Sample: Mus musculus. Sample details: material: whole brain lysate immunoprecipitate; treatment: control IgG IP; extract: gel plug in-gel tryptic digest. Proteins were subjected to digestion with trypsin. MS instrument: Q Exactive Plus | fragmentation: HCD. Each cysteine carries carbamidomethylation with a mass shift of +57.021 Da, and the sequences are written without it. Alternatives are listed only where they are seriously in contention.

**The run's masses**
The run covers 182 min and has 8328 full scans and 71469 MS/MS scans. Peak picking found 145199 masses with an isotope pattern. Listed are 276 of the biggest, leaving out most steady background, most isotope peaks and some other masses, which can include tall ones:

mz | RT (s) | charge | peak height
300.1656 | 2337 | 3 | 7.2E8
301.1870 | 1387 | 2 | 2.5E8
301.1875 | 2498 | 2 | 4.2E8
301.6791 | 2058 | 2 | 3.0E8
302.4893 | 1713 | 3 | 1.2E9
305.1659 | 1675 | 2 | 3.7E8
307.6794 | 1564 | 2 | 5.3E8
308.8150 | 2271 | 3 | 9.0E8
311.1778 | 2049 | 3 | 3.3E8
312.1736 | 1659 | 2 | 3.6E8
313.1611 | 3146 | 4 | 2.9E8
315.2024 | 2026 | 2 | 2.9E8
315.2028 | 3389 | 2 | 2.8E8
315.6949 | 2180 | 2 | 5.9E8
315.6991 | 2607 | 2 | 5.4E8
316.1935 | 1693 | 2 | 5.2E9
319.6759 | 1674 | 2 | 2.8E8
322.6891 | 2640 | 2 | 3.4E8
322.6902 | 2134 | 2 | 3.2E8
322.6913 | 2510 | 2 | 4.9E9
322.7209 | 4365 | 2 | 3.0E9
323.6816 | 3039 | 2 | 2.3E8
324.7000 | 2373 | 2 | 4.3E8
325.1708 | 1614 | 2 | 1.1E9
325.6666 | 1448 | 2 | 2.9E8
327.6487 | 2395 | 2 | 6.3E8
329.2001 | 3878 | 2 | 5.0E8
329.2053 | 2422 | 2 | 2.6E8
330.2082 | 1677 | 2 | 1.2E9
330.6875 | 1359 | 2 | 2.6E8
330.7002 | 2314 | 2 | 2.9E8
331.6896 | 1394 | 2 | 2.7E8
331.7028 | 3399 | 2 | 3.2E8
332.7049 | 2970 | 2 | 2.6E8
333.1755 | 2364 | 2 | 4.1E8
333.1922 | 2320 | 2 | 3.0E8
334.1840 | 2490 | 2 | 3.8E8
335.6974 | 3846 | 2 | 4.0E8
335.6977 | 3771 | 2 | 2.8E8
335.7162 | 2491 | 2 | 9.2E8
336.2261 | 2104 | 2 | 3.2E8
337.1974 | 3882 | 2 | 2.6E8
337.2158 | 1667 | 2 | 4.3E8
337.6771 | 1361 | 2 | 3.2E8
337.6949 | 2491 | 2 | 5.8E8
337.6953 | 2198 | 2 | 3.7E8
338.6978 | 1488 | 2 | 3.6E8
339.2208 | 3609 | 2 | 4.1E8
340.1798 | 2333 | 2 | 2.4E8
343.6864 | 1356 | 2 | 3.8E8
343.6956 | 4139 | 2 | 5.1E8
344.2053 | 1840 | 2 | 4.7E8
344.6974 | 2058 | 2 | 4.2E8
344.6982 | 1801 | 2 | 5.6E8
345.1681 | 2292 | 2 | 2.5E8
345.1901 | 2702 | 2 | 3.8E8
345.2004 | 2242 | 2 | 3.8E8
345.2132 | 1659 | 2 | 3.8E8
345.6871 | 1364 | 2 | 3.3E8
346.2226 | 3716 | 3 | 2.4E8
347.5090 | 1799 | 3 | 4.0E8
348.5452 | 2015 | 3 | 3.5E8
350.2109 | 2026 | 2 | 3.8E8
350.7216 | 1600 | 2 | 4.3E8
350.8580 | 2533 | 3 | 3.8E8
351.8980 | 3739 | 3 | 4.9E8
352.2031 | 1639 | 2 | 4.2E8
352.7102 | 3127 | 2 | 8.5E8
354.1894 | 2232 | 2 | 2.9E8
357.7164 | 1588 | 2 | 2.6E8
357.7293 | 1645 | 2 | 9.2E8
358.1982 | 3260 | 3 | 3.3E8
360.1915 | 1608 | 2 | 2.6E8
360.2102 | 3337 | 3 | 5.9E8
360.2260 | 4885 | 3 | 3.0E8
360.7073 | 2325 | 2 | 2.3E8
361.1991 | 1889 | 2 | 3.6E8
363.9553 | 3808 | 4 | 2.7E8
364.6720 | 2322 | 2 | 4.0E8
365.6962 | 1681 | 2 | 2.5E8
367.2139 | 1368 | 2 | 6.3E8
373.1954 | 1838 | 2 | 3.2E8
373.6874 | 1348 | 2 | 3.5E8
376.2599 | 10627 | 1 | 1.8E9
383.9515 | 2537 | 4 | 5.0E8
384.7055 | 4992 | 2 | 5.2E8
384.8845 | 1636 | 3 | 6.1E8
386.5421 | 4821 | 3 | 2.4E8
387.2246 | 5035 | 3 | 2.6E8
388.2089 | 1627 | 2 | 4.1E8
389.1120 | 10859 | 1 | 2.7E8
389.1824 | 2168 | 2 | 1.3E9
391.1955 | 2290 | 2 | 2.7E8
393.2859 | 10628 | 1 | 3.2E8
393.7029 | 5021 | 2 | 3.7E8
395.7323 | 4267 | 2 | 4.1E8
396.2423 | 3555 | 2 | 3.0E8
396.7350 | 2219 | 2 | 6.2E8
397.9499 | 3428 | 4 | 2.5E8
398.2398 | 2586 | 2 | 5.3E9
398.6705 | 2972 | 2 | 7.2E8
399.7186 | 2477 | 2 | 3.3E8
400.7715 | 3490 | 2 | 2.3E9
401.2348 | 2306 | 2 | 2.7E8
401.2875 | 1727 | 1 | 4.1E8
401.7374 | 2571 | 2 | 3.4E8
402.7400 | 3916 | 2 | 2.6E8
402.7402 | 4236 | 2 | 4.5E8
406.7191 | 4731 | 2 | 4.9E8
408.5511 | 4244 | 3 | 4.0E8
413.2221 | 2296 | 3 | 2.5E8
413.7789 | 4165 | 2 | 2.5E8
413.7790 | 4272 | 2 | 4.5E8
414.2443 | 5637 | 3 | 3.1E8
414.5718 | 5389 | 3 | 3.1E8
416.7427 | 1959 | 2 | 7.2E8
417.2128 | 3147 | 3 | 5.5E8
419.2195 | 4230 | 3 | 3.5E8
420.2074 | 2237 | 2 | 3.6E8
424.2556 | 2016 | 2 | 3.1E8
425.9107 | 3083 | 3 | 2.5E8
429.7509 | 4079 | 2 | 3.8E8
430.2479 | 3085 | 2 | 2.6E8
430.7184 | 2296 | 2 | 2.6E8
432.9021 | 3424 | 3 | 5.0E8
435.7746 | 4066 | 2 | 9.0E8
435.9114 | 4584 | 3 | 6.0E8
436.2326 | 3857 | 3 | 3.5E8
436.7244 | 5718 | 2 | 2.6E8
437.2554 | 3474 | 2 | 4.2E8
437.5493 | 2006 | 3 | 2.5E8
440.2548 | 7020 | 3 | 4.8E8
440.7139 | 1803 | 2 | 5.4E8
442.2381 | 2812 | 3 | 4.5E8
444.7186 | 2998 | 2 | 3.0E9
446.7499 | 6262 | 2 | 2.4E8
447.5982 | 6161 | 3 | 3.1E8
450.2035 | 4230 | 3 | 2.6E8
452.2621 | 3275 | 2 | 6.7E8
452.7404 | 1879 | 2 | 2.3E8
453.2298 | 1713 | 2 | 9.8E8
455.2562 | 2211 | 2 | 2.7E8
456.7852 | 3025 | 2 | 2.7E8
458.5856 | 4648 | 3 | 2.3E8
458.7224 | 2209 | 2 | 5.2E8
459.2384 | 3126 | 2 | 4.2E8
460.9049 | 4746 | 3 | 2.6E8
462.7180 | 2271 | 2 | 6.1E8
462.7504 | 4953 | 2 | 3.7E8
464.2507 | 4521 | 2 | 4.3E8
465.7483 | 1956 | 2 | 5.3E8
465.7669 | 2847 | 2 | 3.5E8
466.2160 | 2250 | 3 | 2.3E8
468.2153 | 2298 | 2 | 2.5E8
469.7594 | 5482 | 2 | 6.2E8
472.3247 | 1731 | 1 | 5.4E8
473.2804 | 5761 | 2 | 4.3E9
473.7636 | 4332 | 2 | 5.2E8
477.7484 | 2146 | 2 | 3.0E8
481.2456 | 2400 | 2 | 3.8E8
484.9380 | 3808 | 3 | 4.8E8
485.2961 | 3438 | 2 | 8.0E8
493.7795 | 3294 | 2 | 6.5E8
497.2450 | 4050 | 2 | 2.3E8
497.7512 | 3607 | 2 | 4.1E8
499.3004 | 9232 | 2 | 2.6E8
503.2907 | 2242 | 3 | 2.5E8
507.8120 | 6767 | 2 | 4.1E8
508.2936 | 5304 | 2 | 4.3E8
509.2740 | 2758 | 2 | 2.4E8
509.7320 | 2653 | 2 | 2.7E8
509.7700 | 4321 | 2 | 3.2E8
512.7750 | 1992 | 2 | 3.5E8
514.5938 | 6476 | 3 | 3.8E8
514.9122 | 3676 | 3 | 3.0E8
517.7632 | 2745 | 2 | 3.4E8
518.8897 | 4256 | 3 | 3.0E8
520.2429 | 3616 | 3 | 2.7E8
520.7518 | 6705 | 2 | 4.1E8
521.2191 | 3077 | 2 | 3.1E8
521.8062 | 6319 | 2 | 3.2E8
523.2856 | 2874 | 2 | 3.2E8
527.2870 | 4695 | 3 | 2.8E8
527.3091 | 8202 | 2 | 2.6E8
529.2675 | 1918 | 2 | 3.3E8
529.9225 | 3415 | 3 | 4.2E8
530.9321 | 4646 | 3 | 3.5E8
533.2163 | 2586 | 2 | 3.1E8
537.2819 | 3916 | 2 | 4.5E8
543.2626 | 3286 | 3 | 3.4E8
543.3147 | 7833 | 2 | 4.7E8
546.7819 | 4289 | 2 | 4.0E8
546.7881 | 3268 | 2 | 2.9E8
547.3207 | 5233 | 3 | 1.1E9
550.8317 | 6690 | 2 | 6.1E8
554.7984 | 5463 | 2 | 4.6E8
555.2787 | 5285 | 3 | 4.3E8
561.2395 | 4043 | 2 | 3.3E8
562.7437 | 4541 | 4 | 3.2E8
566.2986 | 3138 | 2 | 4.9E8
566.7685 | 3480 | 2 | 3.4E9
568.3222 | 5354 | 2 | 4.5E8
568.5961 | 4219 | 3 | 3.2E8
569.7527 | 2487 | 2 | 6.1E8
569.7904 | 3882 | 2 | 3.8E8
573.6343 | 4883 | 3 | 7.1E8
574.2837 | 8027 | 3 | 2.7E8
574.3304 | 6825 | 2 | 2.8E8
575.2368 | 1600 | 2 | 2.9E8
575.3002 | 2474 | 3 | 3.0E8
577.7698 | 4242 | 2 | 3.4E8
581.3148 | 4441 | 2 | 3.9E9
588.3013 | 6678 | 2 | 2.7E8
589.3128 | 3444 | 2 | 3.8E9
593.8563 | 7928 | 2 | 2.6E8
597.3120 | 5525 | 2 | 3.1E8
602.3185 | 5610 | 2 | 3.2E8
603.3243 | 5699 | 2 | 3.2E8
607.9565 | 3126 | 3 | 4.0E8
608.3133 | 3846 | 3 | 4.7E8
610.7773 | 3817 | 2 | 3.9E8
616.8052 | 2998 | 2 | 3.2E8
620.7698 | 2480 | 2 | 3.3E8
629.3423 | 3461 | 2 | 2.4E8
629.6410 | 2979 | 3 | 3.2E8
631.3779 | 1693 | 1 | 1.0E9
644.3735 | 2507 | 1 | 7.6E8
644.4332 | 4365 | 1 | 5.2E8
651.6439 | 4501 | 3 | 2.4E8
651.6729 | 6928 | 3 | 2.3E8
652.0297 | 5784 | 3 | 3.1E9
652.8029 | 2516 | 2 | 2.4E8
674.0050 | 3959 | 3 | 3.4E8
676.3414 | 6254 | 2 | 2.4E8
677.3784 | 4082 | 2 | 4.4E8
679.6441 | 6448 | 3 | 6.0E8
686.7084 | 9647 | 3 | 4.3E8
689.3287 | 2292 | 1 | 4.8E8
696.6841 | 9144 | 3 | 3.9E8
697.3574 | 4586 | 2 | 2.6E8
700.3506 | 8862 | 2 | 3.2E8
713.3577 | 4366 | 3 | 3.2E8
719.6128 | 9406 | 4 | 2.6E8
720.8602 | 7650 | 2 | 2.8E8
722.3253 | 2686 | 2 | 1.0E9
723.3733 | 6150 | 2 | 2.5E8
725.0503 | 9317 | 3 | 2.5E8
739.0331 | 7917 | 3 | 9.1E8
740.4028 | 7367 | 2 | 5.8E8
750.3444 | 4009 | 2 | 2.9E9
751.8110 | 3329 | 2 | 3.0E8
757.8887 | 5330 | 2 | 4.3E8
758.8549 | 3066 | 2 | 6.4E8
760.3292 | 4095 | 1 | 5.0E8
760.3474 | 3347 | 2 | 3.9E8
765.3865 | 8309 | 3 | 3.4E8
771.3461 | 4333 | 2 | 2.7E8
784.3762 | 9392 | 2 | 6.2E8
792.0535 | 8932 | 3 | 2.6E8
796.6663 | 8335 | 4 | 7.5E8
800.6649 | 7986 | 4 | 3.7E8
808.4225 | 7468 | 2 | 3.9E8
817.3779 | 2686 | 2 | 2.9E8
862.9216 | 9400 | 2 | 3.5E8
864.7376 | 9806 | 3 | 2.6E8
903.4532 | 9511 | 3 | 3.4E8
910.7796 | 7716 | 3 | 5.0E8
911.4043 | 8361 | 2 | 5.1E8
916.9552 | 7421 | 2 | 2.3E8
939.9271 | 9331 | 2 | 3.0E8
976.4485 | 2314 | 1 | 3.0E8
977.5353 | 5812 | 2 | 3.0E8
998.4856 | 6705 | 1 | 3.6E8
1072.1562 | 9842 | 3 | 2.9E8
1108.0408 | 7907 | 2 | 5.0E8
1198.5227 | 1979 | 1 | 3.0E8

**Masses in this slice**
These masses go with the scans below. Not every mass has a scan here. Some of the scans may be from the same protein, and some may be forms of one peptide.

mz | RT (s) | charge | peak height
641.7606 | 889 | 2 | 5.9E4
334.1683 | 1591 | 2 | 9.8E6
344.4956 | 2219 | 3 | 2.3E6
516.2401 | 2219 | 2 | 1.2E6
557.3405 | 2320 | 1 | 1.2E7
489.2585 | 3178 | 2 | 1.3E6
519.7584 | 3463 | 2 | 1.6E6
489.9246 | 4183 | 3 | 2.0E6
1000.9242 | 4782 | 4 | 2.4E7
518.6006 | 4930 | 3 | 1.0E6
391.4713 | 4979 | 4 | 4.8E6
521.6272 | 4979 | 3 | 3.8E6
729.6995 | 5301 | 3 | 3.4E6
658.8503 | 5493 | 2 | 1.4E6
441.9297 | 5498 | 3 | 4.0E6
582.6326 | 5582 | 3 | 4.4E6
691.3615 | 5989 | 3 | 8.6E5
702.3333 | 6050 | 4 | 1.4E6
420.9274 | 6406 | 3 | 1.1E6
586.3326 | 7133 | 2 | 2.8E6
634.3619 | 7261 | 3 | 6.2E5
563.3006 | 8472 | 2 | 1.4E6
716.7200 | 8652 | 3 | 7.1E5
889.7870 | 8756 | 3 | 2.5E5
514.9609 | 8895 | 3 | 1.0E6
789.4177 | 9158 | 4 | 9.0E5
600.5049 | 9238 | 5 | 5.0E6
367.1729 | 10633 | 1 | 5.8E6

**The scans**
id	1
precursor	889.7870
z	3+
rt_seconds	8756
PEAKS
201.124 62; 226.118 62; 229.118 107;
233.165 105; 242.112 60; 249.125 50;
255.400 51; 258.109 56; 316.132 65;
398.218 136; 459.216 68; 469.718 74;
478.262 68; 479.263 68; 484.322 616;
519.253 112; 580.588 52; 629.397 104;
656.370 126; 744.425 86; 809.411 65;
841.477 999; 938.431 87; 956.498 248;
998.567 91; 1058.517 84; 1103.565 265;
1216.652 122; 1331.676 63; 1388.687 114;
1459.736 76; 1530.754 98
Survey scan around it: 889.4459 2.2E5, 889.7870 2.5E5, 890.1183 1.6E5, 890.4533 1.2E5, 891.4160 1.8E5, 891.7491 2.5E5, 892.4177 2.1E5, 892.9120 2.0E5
What it could be:
1) FIHMSQGHVVAAGDLFDPDIEVLR selected as M+1 | confident
Source protein: Sacsin (Sacs, Q9JLC8)
Explained peaks:
y7: 841.477
y9: 1103.565
y8: 956.498
b3: 398.218
y10: 1216.652
y12: 1388.687
b9^2: 519.253
int. DL: 229.118
a2: 233.165
y5: 629.397
y14: 1530.754
b8: 938.431
y6: 744.425
y13: 1459.736
b8^2: 469.718
y11: 1331.676
int. DL-CO: 201.124

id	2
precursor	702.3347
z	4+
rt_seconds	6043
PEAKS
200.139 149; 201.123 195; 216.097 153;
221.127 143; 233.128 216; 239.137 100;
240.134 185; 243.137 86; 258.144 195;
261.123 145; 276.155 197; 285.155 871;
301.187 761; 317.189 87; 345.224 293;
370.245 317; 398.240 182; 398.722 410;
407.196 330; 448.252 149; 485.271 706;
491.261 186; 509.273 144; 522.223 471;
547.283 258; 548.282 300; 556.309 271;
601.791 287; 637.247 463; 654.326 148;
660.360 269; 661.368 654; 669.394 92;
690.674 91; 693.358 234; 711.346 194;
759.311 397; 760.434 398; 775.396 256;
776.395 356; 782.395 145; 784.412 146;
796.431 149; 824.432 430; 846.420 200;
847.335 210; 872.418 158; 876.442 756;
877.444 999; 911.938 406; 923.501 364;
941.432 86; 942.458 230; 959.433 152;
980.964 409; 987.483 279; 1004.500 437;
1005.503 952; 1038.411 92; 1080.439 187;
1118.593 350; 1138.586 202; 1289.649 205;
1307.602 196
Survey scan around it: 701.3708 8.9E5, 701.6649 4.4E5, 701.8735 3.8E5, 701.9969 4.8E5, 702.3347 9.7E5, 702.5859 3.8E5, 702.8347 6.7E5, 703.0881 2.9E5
What it could be:
1) DKEAEADLSFQSFHSTQTDLAPSPGK | probable
Source protein: Ankycorbin (Rai14, Q9EP71)
Explained peaks:
y3: 301.187
y5: 485.271
b7: 759.311
y6: 556.309
b9: 959.433
y8: 784.412
y7: 669.394
b9-H2O: 941.432
y5^2: 243.137

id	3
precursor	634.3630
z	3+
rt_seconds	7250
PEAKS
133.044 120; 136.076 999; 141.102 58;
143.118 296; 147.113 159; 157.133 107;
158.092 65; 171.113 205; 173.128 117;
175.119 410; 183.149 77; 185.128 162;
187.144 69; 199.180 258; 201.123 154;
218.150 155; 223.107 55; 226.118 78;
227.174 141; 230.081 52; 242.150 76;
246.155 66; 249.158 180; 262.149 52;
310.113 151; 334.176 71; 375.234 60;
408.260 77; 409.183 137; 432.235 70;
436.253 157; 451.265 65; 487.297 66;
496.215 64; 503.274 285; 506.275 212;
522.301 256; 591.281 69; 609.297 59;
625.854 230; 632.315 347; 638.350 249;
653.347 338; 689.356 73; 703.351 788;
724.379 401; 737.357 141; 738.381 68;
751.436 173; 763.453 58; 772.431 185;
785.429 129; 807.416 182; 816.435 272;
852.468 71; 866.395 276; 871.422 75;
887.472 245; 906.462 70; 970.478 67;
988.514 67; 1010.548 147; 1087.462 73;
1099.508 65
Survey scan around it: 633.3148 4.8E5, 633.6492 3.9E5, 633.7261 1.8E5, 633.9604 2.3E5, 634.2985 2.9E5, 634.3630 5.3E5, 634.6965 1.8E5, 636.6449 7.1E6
What it could be:
1) LIPAGPITQGTTISAYVAK | probable
Source protein: cAMP and cAMP-inhibited cGMP 3',5'-cyclic phosphodiesterase 10A (Pde10a, Q8CA95)
Explained peaks:
imm(Y): 136.076
a2: 199.180
y6: 638.350
y7: 751.436
y1: 147.113
int. PAGPI: 436.253
y2: 218.150
y2-NH3: 201.123
y10: 1010.548
b2: 227.174
int. PAG: 226.118
int. AYV: 334.176

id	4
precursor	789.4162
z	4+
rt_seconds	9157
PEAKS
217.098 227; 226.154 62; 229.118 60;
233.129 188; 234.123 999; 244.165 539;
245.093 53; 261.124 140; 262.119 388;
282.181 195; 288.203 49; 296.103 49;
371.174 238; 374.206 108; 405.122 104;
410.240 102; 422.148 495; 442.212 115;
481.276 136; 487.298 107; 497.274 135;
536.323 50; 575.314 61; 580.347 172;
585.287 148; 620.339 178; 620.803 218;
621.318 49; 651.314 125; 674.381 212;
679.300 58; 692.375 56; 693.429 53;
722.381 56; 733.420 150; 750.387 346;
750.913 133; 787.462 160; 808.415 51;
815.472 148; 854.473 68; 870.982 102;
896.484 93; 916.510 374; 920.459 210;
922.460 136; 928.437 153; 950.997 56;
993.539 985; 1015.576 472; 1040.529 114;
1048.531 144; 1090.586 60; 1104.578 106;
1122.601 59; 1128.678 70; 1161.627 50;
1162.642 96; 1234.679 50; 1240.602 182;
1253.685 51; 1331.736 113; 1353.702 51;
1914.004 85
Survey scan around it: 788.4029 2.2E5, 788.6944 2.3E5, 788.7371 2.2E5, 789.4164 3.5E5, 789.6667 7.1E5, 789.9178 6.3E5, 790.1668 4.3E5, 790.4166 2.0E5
What it could be:
1) NFCPLAQAVIKPTHDLDLQPYLYNVPK | probable
Source protein: Sacsin (Sacs, Q9JLC8)
Explained peaks:
a2: 234.123
y8: 993.539
y2: 244.165
b3: 422.148
b2: 262.119
int. CPL: 371.174
int. PLA: 282.181
int. PY-CO: 233.129
y5: 620.339
int. PLAQAV: 580.347
y6: 733.420
int. PY: 261.124
int. PLAQA: 481.276
y8^2: 497.274
int. PYLYN: 651.314
int. CPLA: 442.212
int. PYL: 374.206
y9-NH3: 1104.578
b3-NH3: 405.122
int. PLAQ: 410.240
y20^2: 1162.642
y7: 896.484
y2-H2O: 226.154
int. DL: 229.118
int. PTHDLD: 679.300
b2-NH3: 245.093
y10: 1234.679

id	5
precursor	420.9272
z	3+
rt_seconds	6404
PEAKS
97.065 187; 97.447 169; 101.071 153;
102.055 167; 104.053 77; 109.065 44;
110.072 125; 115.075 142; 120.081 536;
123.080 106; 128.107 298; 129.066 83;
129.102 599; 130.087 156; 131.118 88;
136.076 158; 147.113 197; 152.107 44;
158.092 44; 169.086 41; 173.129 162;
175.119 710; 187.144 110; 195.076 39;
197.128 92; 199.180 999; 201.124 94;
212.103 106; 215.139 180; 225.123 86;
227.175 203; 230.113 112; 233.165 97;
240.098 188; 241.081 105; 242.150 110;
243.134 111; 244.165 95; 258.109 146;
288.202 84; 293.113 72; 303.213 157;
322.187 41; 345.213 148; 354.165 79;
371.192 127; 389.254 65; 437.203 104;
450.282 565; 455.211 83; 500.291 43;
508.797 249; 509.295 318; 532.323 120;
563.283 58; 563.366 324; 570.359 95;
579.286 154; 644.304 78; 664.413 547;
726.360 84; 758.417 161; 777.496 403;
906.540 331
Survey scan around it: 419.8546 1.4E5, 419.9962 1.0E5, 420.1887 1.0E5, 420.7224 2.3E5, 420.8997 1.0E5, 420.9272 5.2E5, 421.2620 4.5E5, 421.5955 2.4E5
What it could be:
1) IIQELTIFKR | confident
Source protein: Sacsin (Sacs, Q9JLC8)
Explained peaks:
a2: 199.180
y1: 175.119
y3: 450.282
y5: 664.413
imm(F): 120.081
y6: 777.496
y7: 906.540
y4: 563.366
y8-NH3^2: 509.295
y8-H2O^2: 508.797
b2: 227.175
int. QE-H2O: 240.098
int. LT: 215.139
imm(E): 102.055
y2: 303.213
imm(Q): 101.071
int. QE: 258.109
int. IQE: 371.192
int. QE-CO: 230.113
int. EL: 243.134
int. LT-CO: 187.144
int. IQ: 242.150
int. LT-H2O: 197.128
int. EL-H2O: 225.123
y6^2: 389.254
y1-NH3: 158.092

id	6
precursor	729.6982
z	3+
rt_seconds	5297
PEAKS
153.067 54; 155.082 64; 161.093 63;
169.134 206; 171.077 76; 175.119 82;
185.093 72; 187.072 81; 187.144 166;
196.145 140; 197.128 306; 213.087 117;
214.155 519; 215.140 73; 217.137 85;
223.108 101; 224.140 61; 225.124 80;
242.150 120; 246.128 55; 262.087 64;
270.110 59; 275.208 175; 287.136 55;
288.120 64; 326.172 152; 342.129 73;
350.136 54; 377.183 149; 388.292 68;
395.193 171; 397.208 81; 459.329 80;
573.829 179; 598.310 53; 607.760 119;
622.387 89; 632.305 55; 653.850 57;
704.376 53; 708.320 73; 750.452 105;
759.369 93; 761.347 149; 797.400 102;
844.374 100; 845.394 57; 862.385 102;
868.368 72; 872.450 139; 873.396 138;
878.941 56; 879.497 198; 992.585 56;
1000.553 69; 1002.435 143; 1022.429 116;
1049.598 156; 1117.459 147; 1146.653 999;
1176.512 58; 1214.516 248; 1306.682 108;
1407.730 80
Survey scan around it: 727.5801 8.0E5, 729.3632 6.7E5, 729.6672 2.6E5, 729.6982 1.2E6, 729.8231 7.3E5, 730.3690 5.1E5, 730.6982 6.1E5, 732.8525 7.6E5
What it could be: no peptide assigned

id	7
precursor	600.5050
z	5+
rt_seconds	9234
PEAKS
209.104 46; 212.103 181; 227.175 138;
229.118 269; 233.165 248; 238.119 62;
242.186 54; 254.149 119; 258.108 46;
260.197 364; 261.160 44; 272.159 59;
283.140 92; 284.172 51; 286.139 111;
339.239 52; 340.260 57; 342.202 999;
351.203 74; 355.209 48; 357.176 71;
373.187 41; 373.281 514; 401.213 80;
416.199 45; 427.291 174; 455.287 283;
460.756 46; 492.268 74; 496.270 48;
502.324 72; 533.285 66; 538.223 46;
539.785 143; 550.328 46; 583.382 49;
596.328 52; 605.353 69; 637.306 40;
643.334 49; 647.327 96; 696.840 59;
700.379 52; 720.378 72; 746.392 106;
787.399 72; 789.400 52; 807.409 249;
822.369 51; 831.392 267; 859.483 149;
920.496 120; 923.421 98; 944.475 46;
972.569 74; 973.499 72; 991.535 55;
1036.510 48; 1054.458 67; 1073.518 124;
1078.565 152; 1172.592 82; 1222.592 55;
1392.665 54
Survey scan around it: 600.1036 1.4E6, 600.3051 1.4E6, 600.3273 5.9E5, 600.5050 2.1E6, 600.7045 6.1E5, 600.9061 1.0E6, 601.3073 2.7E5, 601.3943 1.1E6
What it could be: unknown

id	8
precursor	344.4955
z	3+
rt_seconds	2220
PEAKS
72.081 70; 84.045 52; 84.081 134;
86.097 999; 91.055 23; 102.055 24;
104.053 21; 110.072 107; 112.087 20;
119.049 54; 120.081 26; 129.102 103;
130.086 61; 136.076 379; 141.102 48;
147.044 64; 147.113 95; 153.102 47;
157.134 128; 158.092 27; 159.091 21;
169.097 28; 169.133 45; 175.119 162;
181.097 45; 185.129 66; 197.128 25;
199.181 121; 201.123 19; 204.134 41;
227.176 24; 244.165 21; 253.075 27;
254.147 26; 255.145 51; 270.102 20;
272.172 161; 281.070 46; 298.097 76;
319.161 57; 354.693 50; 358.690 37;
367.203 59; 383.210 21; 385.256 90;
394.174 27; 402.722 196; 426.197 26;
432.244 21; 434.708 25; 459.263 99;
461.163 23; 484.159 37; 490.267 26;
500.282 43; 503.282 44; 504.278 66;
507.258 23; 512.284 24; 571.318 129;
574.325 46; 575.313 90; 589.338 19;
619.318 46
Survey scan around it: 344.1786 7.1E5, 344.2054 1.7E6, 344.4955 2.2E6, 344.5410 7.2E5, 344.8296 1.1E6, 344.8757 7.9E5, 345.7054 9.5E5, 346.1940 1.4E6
What it could be:
1) YCHADIPR | confident
Source protein: Sacsin (Sacs, Q9JLC8)
Explained peaks:
imm(L/I): 86.097
imm(Y): 136.076
y1: 175.119
y2: 272.172
y5: 571.318
imm(H): 110.072
y3: 385.256
int. CH: 298.097
y2-NH3: 255.145
y6^2: 354.693
y4: 500.282
int. CHAD: 484.159
y1-NH3: 158.092
y7-NH3^2: 426.197
y7^2: 434.708
b3: 461.163
int. CH-CO: 270.102
imm(R-NH3): 112.087

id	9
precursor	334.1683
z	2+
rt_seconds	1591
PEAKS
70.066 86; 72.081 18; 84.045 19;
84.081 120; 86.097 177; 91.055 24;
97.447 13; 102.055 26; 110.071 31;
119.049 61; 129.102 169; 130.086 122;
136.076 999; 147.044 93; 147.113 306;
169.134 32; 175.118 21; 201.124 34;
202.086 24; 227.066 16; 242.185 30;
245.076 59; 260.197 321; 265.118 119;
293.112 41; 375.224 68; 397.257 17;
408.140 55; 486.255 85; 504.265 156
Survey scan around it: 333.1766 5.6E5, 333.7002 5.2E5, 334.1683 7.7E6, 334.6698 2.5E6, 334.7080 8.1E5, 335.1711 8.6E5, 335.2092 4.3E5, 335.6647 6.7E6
What it could be: no peptide assigned

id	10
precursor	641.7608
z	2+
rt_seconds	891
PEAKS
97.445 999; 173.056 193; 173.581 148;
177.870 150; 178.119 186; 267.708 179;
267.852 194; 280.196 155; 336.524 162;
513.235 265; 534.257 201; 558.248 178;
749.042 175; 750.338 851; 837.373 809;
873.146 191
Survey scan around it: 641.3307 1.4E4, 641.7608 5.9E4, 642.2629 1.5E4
What it could be:
1) SGDGESSEGGSSAR | possible
Source protein: Striated muscle-specific serine/threonine-protein kinase (Speg, Q62407), if the peptide is right
Explained peaks:
y8: 750.338
y9: 837.373
y6: 534.257

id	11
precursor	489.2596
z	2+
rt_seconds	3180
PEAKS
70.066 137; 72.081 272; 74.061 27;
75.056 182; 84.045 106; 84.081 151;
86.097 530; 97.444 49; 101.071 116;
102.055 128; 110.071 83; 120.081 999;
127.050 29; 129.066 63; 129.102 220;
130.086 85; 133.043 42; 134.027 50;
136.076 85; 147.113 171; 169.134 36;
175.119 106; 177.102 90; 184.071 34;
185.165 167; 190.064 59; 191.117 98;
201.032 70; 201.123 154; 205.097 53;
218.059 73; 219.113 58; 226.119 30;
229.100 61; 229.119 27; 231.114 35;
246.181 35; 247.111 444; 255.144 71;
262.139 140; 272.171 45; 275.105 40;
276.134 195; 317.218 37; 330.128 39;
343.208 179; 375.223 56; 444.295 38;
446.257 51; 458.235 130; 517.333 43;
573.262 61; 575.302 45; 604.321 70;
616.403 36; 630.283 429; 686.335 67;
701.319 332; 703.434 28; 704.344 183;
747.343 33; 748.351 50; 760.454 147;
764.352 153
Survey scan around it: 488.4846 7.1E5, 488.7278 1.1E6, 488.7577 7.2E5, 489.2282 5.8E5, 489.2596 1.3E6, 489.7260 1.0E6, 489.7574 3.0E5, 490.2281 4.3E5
What it could be:
1) GCGSVSLAVK | confident
Source protein: Sacsin (Sacs, Q9JLC8)
Explained peaks:
imm(L/I): 86.097
imm(V): 72.081
y1-H2O: 129.102
y1: 147.113
imm(K-NH3): 84.081
y8: 760.454
y1-NH3: 130.086
b2: 218.059
a2: 190.064
y5: 517.333
imm(C(cam)): 133.043
y3: 317.218
y6: 616.403
y2: 246.181
y7: 703.434

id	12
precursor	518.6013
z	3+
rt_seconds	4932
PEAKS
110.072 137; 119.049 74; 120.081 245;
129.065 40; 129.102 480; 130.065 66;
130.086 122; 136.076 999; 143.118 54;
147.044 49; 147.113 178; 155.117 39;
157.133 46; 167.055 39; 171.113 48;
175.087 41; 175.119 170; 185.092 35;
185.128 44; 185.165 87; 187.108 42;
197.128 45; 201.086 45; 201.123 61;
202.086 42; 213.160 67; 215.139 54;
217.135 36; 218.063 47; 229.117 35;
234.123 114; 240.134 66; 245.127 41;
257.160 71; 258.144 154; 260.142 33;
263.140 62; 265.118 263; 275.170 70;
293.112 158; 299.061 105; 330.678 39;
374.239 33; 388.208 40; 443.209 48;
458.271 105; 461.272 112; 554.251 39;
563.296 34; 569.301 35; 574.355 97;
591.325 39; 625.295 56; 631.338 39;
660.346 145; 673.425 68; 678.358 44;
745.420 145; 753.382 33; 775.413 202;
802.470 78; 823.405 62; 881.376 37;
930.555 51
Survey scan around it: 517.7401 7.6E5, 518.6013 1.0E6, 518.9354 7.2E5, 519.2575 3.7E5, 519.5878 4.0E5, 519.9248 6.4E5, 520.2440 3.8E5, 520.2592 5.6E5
What it could be:
1) YEEAMKEVLSVQK | confident
Source protein: Ankycorbin (Rai14, Q9EP71)
Explained peaks:
imm(Y): 136.076
y1-H2O: 129.102
a2: 265.118
y1: 147.113
b2: 293.112
y2-NH3: 258.144
y1-NH3: 130.086
y4: 461.272
y5: 574.355
y7: 802.470
y2-H2O: 257.160
y2: 275.170
y6: 673.425
y8: 930.555
y11^2: 631.338
b7: 881.376
y3: 374.239

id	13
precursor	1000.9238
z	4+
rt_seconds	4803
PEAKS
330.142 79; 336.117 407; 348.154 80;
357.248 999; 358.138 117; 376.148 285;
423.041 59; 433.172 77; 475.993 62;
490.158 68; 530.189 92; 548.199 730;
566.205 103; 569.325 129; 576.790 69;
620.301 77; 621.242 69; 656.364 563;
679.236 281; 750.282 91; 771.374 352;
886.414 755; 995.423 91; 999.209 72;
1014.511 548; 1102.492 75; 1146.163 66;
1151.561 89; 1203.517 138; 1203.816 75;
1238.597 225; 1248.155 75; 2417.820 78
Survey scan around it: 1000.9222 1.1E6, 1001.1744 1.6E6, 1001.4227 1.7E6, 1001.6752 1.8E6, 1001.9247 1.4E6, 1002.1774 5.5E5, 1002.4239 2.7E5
What it could be: no reliable match

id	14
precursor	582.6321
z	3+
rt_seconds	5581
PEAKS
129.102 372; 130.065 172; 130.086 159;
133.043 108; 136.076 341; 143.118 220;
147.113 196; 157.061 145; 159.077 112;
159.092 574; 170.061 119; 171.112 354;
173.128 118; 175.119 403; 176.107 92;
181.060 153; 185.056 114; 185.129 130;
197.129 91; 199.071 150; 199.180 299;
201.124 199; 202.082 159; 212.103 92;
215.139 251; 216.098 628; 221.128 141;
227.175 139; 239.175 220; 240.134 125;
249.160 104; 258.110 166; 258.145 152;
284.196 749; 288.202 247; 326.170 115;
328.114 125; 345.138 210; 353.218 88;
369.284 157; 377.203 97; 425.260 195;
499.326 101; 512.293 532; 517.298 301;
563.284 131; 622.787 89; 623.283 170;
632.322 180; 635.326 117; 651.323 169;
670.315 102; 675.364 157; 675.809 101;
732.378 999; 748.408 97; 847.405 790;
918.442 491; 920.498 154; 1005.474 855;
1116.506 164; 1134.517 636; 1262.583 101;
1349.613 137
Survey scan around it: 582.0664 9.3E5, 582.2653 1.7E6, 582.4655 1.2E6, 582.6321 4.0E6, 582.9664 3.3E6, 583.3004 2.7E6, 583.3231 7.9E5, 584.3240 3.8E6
What it could be:
1) LGLLSQESADGYSHLR | confident
Source protein: Ankycorbin (Rai14, Q9EP71)
Explained peaks:
y6: 732.378
y9: 1005.474
y7: 847.405
b3: 284.196
y10: 1134.517
int. SQ: 216.098
y4: 512.293
y8: 918.442
y1: 175.119
b2: 171.112
imm(Y): 136.076
int. LL-CO: 199.180
y2: 288.202
a2: 143.118
int. SQE: 345.138
int. LS: 201.124
y3: 425.260
y11-NH3^2: 623.283
int. QE: 258.110
y10-H2O: 1116.506
int. LL: 227.175
y12: 1349.613
int. LS-CO: 173.128
int. SA: 159.077
y11: 1262.583
y11-H2O^2: 622.787

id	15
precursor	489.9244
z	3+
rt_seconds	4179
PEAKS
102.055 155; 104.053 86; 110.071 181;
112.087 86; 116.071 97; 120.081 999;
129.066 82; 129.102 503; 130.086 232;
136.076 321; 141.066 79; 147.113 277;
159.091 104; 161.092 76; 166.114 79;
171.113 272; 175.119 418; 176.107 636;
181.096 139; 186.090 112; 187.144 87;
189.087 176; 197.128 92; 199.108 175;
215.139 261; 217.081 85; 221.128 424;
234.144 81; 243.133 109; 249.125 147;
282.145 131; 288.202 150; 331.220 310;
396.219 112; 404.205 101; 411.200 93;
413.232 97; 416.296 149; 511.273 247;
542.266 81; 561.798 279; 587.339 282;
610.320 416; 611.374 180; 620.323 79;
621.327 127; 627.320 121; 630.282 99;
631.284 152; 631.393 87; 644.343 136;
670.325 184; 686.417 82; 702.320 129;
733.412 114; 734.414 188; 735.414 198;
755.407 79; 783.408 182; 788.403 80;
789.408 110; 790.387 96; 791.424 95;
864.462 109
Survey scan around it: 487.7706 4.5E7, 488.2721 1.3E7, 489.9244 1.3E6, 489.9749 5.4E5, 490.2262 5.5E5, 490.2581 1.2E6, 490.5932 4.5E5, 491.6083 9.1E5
What it could be:
1) FTPTTIYPTDRR | confident
Source protein: Apical junction component 1 homolog (Ajm1, A2AJA9)
Explained peaks:
imm(F): 120.081
a2: 221.128
y1: 175.119
y10^2: 610.320
imm(Y): 136.076
y2: 331.220
y9^2: 561.798
y8^2: 511.273
b2: 249.125
y5: 644.343
y5-NH3: 627.320
y6^2: 404.205
y6-NH3: 790.387
imm(R-NH3): 112.087
y2^2: 166.114

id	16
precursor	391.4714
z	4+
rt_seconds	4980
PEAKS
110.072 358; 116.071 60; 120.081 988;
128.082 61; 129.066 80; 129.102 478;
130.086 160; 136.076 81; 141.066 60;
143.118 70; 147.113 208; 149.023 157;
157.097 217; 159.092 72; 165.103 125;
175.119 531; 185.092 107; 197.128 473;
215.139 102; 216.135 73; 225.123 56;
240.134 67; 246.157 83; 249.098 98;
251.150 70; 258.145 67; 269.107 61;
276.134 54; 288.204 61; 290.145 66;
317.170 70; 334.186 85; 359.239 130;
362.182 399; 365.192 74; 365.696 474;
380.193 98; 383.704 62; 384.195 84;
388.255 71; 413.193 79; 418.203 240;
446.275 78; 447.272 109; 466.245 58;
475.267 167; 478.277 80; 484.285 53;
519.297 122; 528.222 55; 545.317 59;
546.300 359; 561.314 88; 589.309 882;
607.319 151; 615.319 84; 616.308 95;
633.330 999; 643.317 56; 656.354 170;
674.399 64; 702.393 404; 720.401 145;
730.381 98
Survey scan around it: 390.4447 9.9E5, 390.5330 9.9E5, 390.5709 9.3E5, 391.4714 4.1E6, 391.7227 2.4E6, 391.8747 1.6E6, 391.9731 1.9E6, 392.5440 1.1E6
What it could be:
1) ELHINLIPSKQDR | confident
Source protein: Heat shock protein HSP 90-alpha (Hsp90aa1, P07901)
Explained peaks:
y5: 633.330
b5-H2O: 589.309
y1: 175.119
y6^2: 365.696
b6-H2O: 702.393
b3-H2O: 362.182
y4: 546.300
imm(H): 110.072
y3: 418.203
int. PS-CO: 157.097
b4-H2O: 475.267
b5: 607.319
b6: 720.401
int. PS: 185.092
a2: 215.139
y6: 730.381
b3: 380.193
y5-NH3: 616.308
y5-H2O: 615.319
int. LHIN: 478.277
int. HIN: 365.192
int. SK: 216.135
int. LH: 251.150
y5^2: 317.170
y2: 290.145
b2-H2O: 225.123

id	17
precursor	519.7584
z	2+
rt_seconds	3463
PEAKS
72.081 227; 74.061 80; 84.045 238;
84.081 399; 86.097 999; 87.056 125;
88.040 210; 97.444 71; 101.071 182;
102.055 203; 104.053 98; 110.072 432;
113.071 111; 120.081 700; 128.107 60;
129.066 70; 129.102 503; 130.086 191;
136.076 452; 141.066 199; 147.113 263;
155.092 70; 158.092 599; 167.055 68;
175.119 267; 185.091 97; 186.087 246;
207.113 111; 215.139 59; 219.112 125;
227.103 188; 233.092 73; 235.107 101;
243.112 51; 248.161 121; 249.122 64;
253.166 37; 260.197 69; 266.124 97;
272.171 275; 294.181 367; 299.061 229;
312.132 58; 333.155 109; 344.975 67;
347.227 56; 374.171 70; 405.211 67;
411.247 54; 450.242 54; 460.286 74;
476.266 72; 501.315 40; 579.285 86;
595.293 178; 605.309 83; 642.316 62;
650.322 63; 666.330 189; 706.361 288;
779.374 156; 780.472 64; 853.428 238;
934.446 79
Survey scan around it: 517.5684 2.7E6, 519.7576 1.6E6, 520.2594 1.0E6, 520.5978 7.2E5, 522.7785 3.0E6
What it could be:
1) NAFTEEVTK | confident
Source protein: Dehydrogenase/reductase SDR family member 7 (Dhrs7, Q9CXR1)
Explained peaks:
imm(F): 120.081
a2: 158.092
y1-H2O: 129.102
imm(K-NH3): 84.081
y6: 706.361
y1: 147.113
b2: 186.087
y7: 853.428
imm(E-H2O): 84.045
imm(V): 72.081
imm(E): 102.055
y1-NH3: 130.086
a1: 87.056
y2: 248.161
b3: 333.155
y5: 605.309
imm(T): 74.061
y4: 476.266
y3: 347.227

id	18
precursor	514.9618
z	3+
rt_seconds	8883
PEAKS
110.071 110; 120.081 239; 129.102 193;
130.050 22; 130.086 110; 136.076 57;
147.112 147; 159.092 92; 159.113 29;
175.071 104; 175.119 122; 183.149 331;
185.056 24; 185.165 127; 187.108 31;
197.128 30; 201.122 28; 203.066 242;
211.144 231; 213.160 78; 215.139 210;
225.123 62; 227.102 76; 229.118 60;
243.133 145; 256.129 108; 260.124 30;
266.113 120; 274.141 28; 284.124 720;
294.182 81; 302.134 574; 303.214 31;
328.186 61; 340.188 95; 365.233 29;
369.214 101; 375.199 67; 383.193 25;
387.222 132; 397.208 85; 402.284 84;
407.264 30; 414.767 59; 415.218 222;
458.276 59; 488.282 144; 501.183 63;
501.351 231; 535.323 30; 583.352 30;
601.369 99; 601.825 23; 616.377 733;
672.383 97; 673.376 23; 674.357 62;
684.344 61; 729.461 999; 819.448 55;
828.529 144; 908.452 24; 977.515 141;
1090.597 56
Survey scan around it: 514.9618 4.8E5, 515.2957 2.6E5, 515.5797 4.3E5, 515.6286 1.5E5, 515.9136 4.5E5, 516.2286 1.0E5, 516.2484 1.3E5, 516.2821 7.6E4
What it could be:
1) LPLELGTFHQLFK | confident
Source protein: Sacsin (Sacs, Q9JLC8)
Explained peaks:
a2: 183.149
imm(F): 120.081
b2: 211.144
y1-H2O: 129.102
y1: 147.112
y8: 977.515
imm(H): 110.071
y1-NH3: 130.086
y5: 672.383
int. PLE: 340.188
y2: 294.182
y9: 1090.597
y6: 819.448
y4: 535.323
y3: 407.264

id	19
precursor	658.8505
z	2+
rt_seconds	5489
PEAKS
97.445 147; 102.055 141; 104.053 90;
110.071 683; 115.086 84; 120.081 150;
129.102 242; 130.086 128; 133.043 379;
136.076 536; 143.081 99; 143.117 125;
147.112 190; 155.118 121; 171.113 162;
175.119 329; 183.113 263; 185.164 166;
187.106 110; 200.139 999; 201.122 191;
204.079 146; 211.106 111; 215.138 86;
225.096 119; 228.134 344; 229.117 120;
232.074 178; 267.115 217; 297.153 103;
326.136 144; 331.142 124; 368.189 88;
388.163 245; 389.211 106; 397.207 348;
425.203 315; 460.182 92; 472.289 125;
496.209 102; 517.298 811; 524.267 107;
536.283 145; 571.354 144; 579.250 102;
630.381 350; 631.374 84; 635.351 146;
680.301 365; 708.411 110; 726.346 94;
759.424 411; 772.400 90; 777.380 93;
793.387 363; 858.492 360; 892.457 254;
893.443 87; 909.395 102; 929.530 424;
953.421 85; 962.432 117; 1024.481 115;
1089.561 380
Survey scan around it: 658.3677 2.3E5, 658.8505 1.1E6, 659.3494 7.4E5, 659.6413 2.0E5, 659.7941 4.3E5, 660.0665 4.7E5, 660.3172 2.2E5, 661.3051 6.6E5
What it could be:
1) NLCAVELPSSVK | confident
Source protein: Sacsin (Sacs, Q9JLC8)
Explained peaks:
a2: 200.139
y5: 517.298
y9: 929.530
y7: 759.424
y10: 1089.561
imm(C(cam)): 133.043
y8: 858.492
y6: 630.381
b2: 228.134
b3: 388.163
y1-H2O: 129.102
y1: 147.112
y10-H2O^2: 536.283
imm(E): 102.055
y1-NH3: 130.086
int. CAV: 331.142
b2-NH3: 211.106
int. CAVE: 460.182

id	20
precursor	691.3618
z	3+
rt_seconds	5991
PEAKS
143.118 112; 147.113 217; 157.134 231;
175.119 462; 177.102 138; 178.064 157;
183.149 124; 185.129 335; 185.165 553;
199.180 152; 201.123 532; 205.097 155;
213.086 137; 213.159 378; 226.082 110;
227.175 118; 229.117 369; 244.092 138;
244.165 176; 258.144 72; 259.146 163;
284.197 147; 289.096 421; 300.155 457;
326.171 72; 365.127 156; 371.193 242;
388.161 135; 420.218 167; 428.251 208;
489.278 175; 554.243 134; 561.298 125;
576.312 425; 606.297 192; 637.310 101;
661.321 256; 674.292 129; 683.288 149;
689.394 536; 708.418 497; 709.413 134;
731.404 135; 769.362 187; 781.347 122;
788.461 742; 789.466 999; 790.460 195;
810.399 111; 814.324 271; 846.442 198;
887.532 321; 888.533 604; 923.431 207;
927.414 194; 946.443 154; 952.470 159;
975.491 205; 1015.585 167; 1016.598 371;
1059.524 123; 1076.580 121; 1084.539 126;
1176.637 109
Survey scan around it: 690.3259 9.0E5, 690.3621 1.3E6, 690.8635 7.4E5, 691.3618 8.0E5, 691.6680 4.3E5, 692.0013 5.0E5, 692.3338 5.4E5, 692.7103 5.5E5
What it could be: no peptide assigned

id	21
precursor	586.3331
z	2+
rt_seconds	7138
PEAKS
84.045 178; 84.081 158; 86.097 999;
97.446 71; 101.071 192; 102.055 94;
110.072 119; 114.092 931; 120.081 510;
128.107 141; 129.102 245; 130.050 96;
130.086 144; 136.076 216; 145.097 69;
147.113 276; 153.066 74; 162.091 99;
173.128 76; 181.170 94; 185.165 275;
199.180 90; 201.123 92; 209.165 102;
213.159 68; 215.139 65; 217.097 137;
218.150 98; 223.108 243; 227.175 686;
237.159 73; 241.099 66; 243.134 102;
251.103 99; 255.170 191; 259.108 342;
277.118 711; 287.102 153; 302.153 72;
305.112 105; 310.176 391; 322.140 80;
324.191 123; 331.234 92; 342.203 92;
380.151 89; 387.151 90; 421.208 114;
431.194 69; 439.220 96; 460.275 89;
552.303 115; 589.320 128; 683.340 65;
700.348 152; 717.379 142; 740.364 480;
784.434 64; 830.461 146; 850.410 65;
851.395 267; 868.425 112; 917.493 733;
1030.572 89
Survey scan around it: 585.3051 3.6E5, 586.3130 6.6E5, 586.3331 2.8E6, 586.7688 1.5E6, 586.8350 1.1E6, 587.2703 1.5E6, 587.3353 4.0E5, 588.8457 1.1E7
What it could be: no confident match

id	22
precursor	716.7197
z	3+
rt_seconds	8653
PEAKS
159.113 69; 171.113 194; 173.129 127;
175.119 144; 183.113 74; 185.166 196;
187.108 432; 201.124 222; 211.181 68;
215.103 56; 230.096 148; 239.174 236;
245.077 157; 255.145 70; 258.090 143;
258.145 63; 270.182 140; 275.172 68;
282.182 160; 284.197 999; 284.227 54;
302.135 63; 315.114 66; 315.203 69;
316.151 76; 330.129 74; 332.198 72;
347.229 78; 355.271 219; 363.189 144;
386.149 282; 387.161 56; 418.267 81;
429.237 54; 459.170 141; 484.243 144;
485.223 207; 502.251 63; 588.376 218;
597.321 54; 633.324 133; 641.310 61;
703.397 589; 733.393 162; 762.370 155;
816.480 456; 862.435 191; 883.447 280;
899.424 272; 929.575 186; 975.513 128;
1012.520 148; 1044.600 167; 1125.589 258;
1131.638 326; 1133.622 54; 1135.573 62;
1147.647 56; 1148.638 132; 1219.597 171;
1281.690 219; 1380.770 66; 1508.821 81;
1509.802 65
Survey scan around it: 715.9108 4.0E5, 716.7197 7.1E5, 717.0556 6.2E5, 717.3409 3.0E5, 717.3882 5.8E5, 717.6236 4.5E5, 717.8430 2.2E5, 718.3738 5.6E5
What it could be:
1) LGLVPCGAVGVLLHETQEQK | confident
Source protein: Sacsin (Sacs, Q9JLC8)
Explained peaks:
b3: 284.197
int. PCGA: 386.149
y16^2: 883.447
y7: 899.424
y9: 1125.589
y11: 1281.690
int. PCGAV: 485.223
b2: 171.113
y6: 762.370
y8: 1012.520
int. GLV: 270.182
y5: 633.324
y14: 1508.821
y2: 275.172
y12: 1380.770
int. PCG: 315.114
y2-NH3: 258.145

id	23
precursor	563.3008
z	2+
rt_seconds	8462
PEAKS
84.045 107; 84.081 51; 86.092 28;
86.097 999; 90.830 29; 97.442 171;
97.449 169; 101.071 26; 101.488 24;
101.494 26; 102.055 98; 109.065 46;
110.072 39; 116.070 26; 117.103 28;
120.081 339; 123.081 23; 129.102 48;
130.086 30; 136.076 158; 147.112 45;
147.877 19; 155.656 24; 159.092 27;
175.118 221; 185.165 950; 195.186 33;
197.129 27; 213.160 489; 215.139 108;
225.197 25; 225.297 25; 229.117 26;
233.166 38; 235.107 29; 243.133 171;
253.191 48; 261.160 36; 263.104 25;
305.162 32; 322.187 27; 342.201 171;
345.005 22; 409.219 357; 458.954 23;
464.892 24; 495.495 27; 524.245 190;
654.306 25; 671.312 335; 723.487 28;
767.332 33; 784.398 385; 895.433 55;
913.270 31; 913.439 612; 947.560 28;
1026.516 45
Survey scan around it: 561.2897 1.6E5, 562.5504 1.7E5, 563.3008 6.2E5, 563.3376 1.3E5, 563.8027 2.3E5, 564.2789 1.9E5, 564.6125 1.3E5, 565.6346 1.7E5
What it could be:
1) VLELFDSFR | confident
Source protein: Sacsin (Sacs, Q9JLC8)
Explained peaks:
imm(L/I): 86.097
a2: 185.165
y7: 913.439
b2: 213.160
y6: 784.398
y3: 409.219
imm(F): 120.081
y5: 671.312
y1: 175.118
y4: 524.245
b3: 342.201
int. LE: 243.133
int. LE-CO: 215.139
imm(E-H2O): 84.045
imm(E): 102.055
y7-H2O: 895.433
y8: 1026.516
int. LF-CO: 233.166
int. LF: 261.160
y2-NH3: 305.162
int. SF: 235.107
y2: 322.187
int. FD: 263.104

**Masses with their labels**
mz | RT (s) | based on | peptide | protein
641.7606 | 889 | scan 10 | SGDGESSEGGSSAR (uncertain) | Speg, if the peptide is right
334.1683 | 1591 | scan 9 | unknown | -
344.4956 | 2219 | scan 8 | YCHADIPR | Sacs
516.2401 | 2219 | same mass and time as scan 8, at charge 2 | YCHADIPR | Sacs
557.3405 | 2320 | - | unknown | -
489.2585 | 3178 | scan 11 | GCGSVSLAVK | Sacs
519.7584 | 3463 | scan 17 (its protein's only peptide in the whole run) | NAFTEEVTK | Dhrs7 (rests on one peptide)
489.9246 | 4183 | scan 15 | FTPTTIYPTDRR | Ajm1
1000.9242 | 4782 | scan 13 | unknown | -
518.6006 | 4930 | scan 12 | YEEAMKEVLSVQK | Rai14
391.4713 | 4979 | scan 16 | ELHINLIPSKQDR | Hsp90aa1
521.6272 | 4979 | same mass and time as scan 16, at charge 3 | ELHINLIPSKQDR | Hsp90aa1
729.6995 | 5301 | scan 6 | unknown | -
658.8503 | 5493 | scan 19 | NLCAVELPSSVK | Sacs
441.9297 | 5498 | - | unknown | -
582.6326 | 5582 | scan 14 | LGLLSQESADGYSHLR | Rai14
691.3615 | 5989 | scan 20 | unknown | -
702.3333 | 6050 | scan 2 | DKEAEADLSFQSFHSTQTDLAPSPGK | Rai14
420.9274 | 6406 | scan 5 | IIQELTIFKR | Sacs
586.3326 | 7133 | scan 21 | unknown | -
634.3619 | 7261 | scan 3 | LIPAGPITQGTTISAYVAK | Pde10a
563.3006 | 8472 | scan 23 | VLELFDSFR | Sacs
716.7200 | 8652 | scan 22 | LGLVPCGAVGVLLHETQEQK | Sacs
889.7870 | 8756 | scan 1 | FIHMSQGHVVAAGDLFDPDIEVLR selected as M+1 | Sacs
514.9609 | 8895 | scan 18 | LPLELGTFHQLFK | Sacs
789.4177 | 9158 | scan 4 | NFCPLAQAVIKPTHDLDLQPYLYNVPK | Sacs
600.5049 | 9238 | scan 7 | unknown | -
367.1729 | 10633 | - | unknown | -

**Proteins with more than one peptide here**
- Scans 1, 4, 5, 8, 11, 18, 19, 22 and 23: 9 peptides of Sacsin (Sacs, Q9JLC8). These scans cover residues 292-300, 922-931, 1041-1064, 1285-1311, 1843-1862, 2025-2036, 2272-2281, 2485-2492 and 3830-3842 of its 4582 residues.
- Scans 2, 12 and 14: 3 peptides of Ankycorbin (Rai14, Q9EP71). These scans cover residues 377-402, 493-505 and 509-524 of its 979 residues.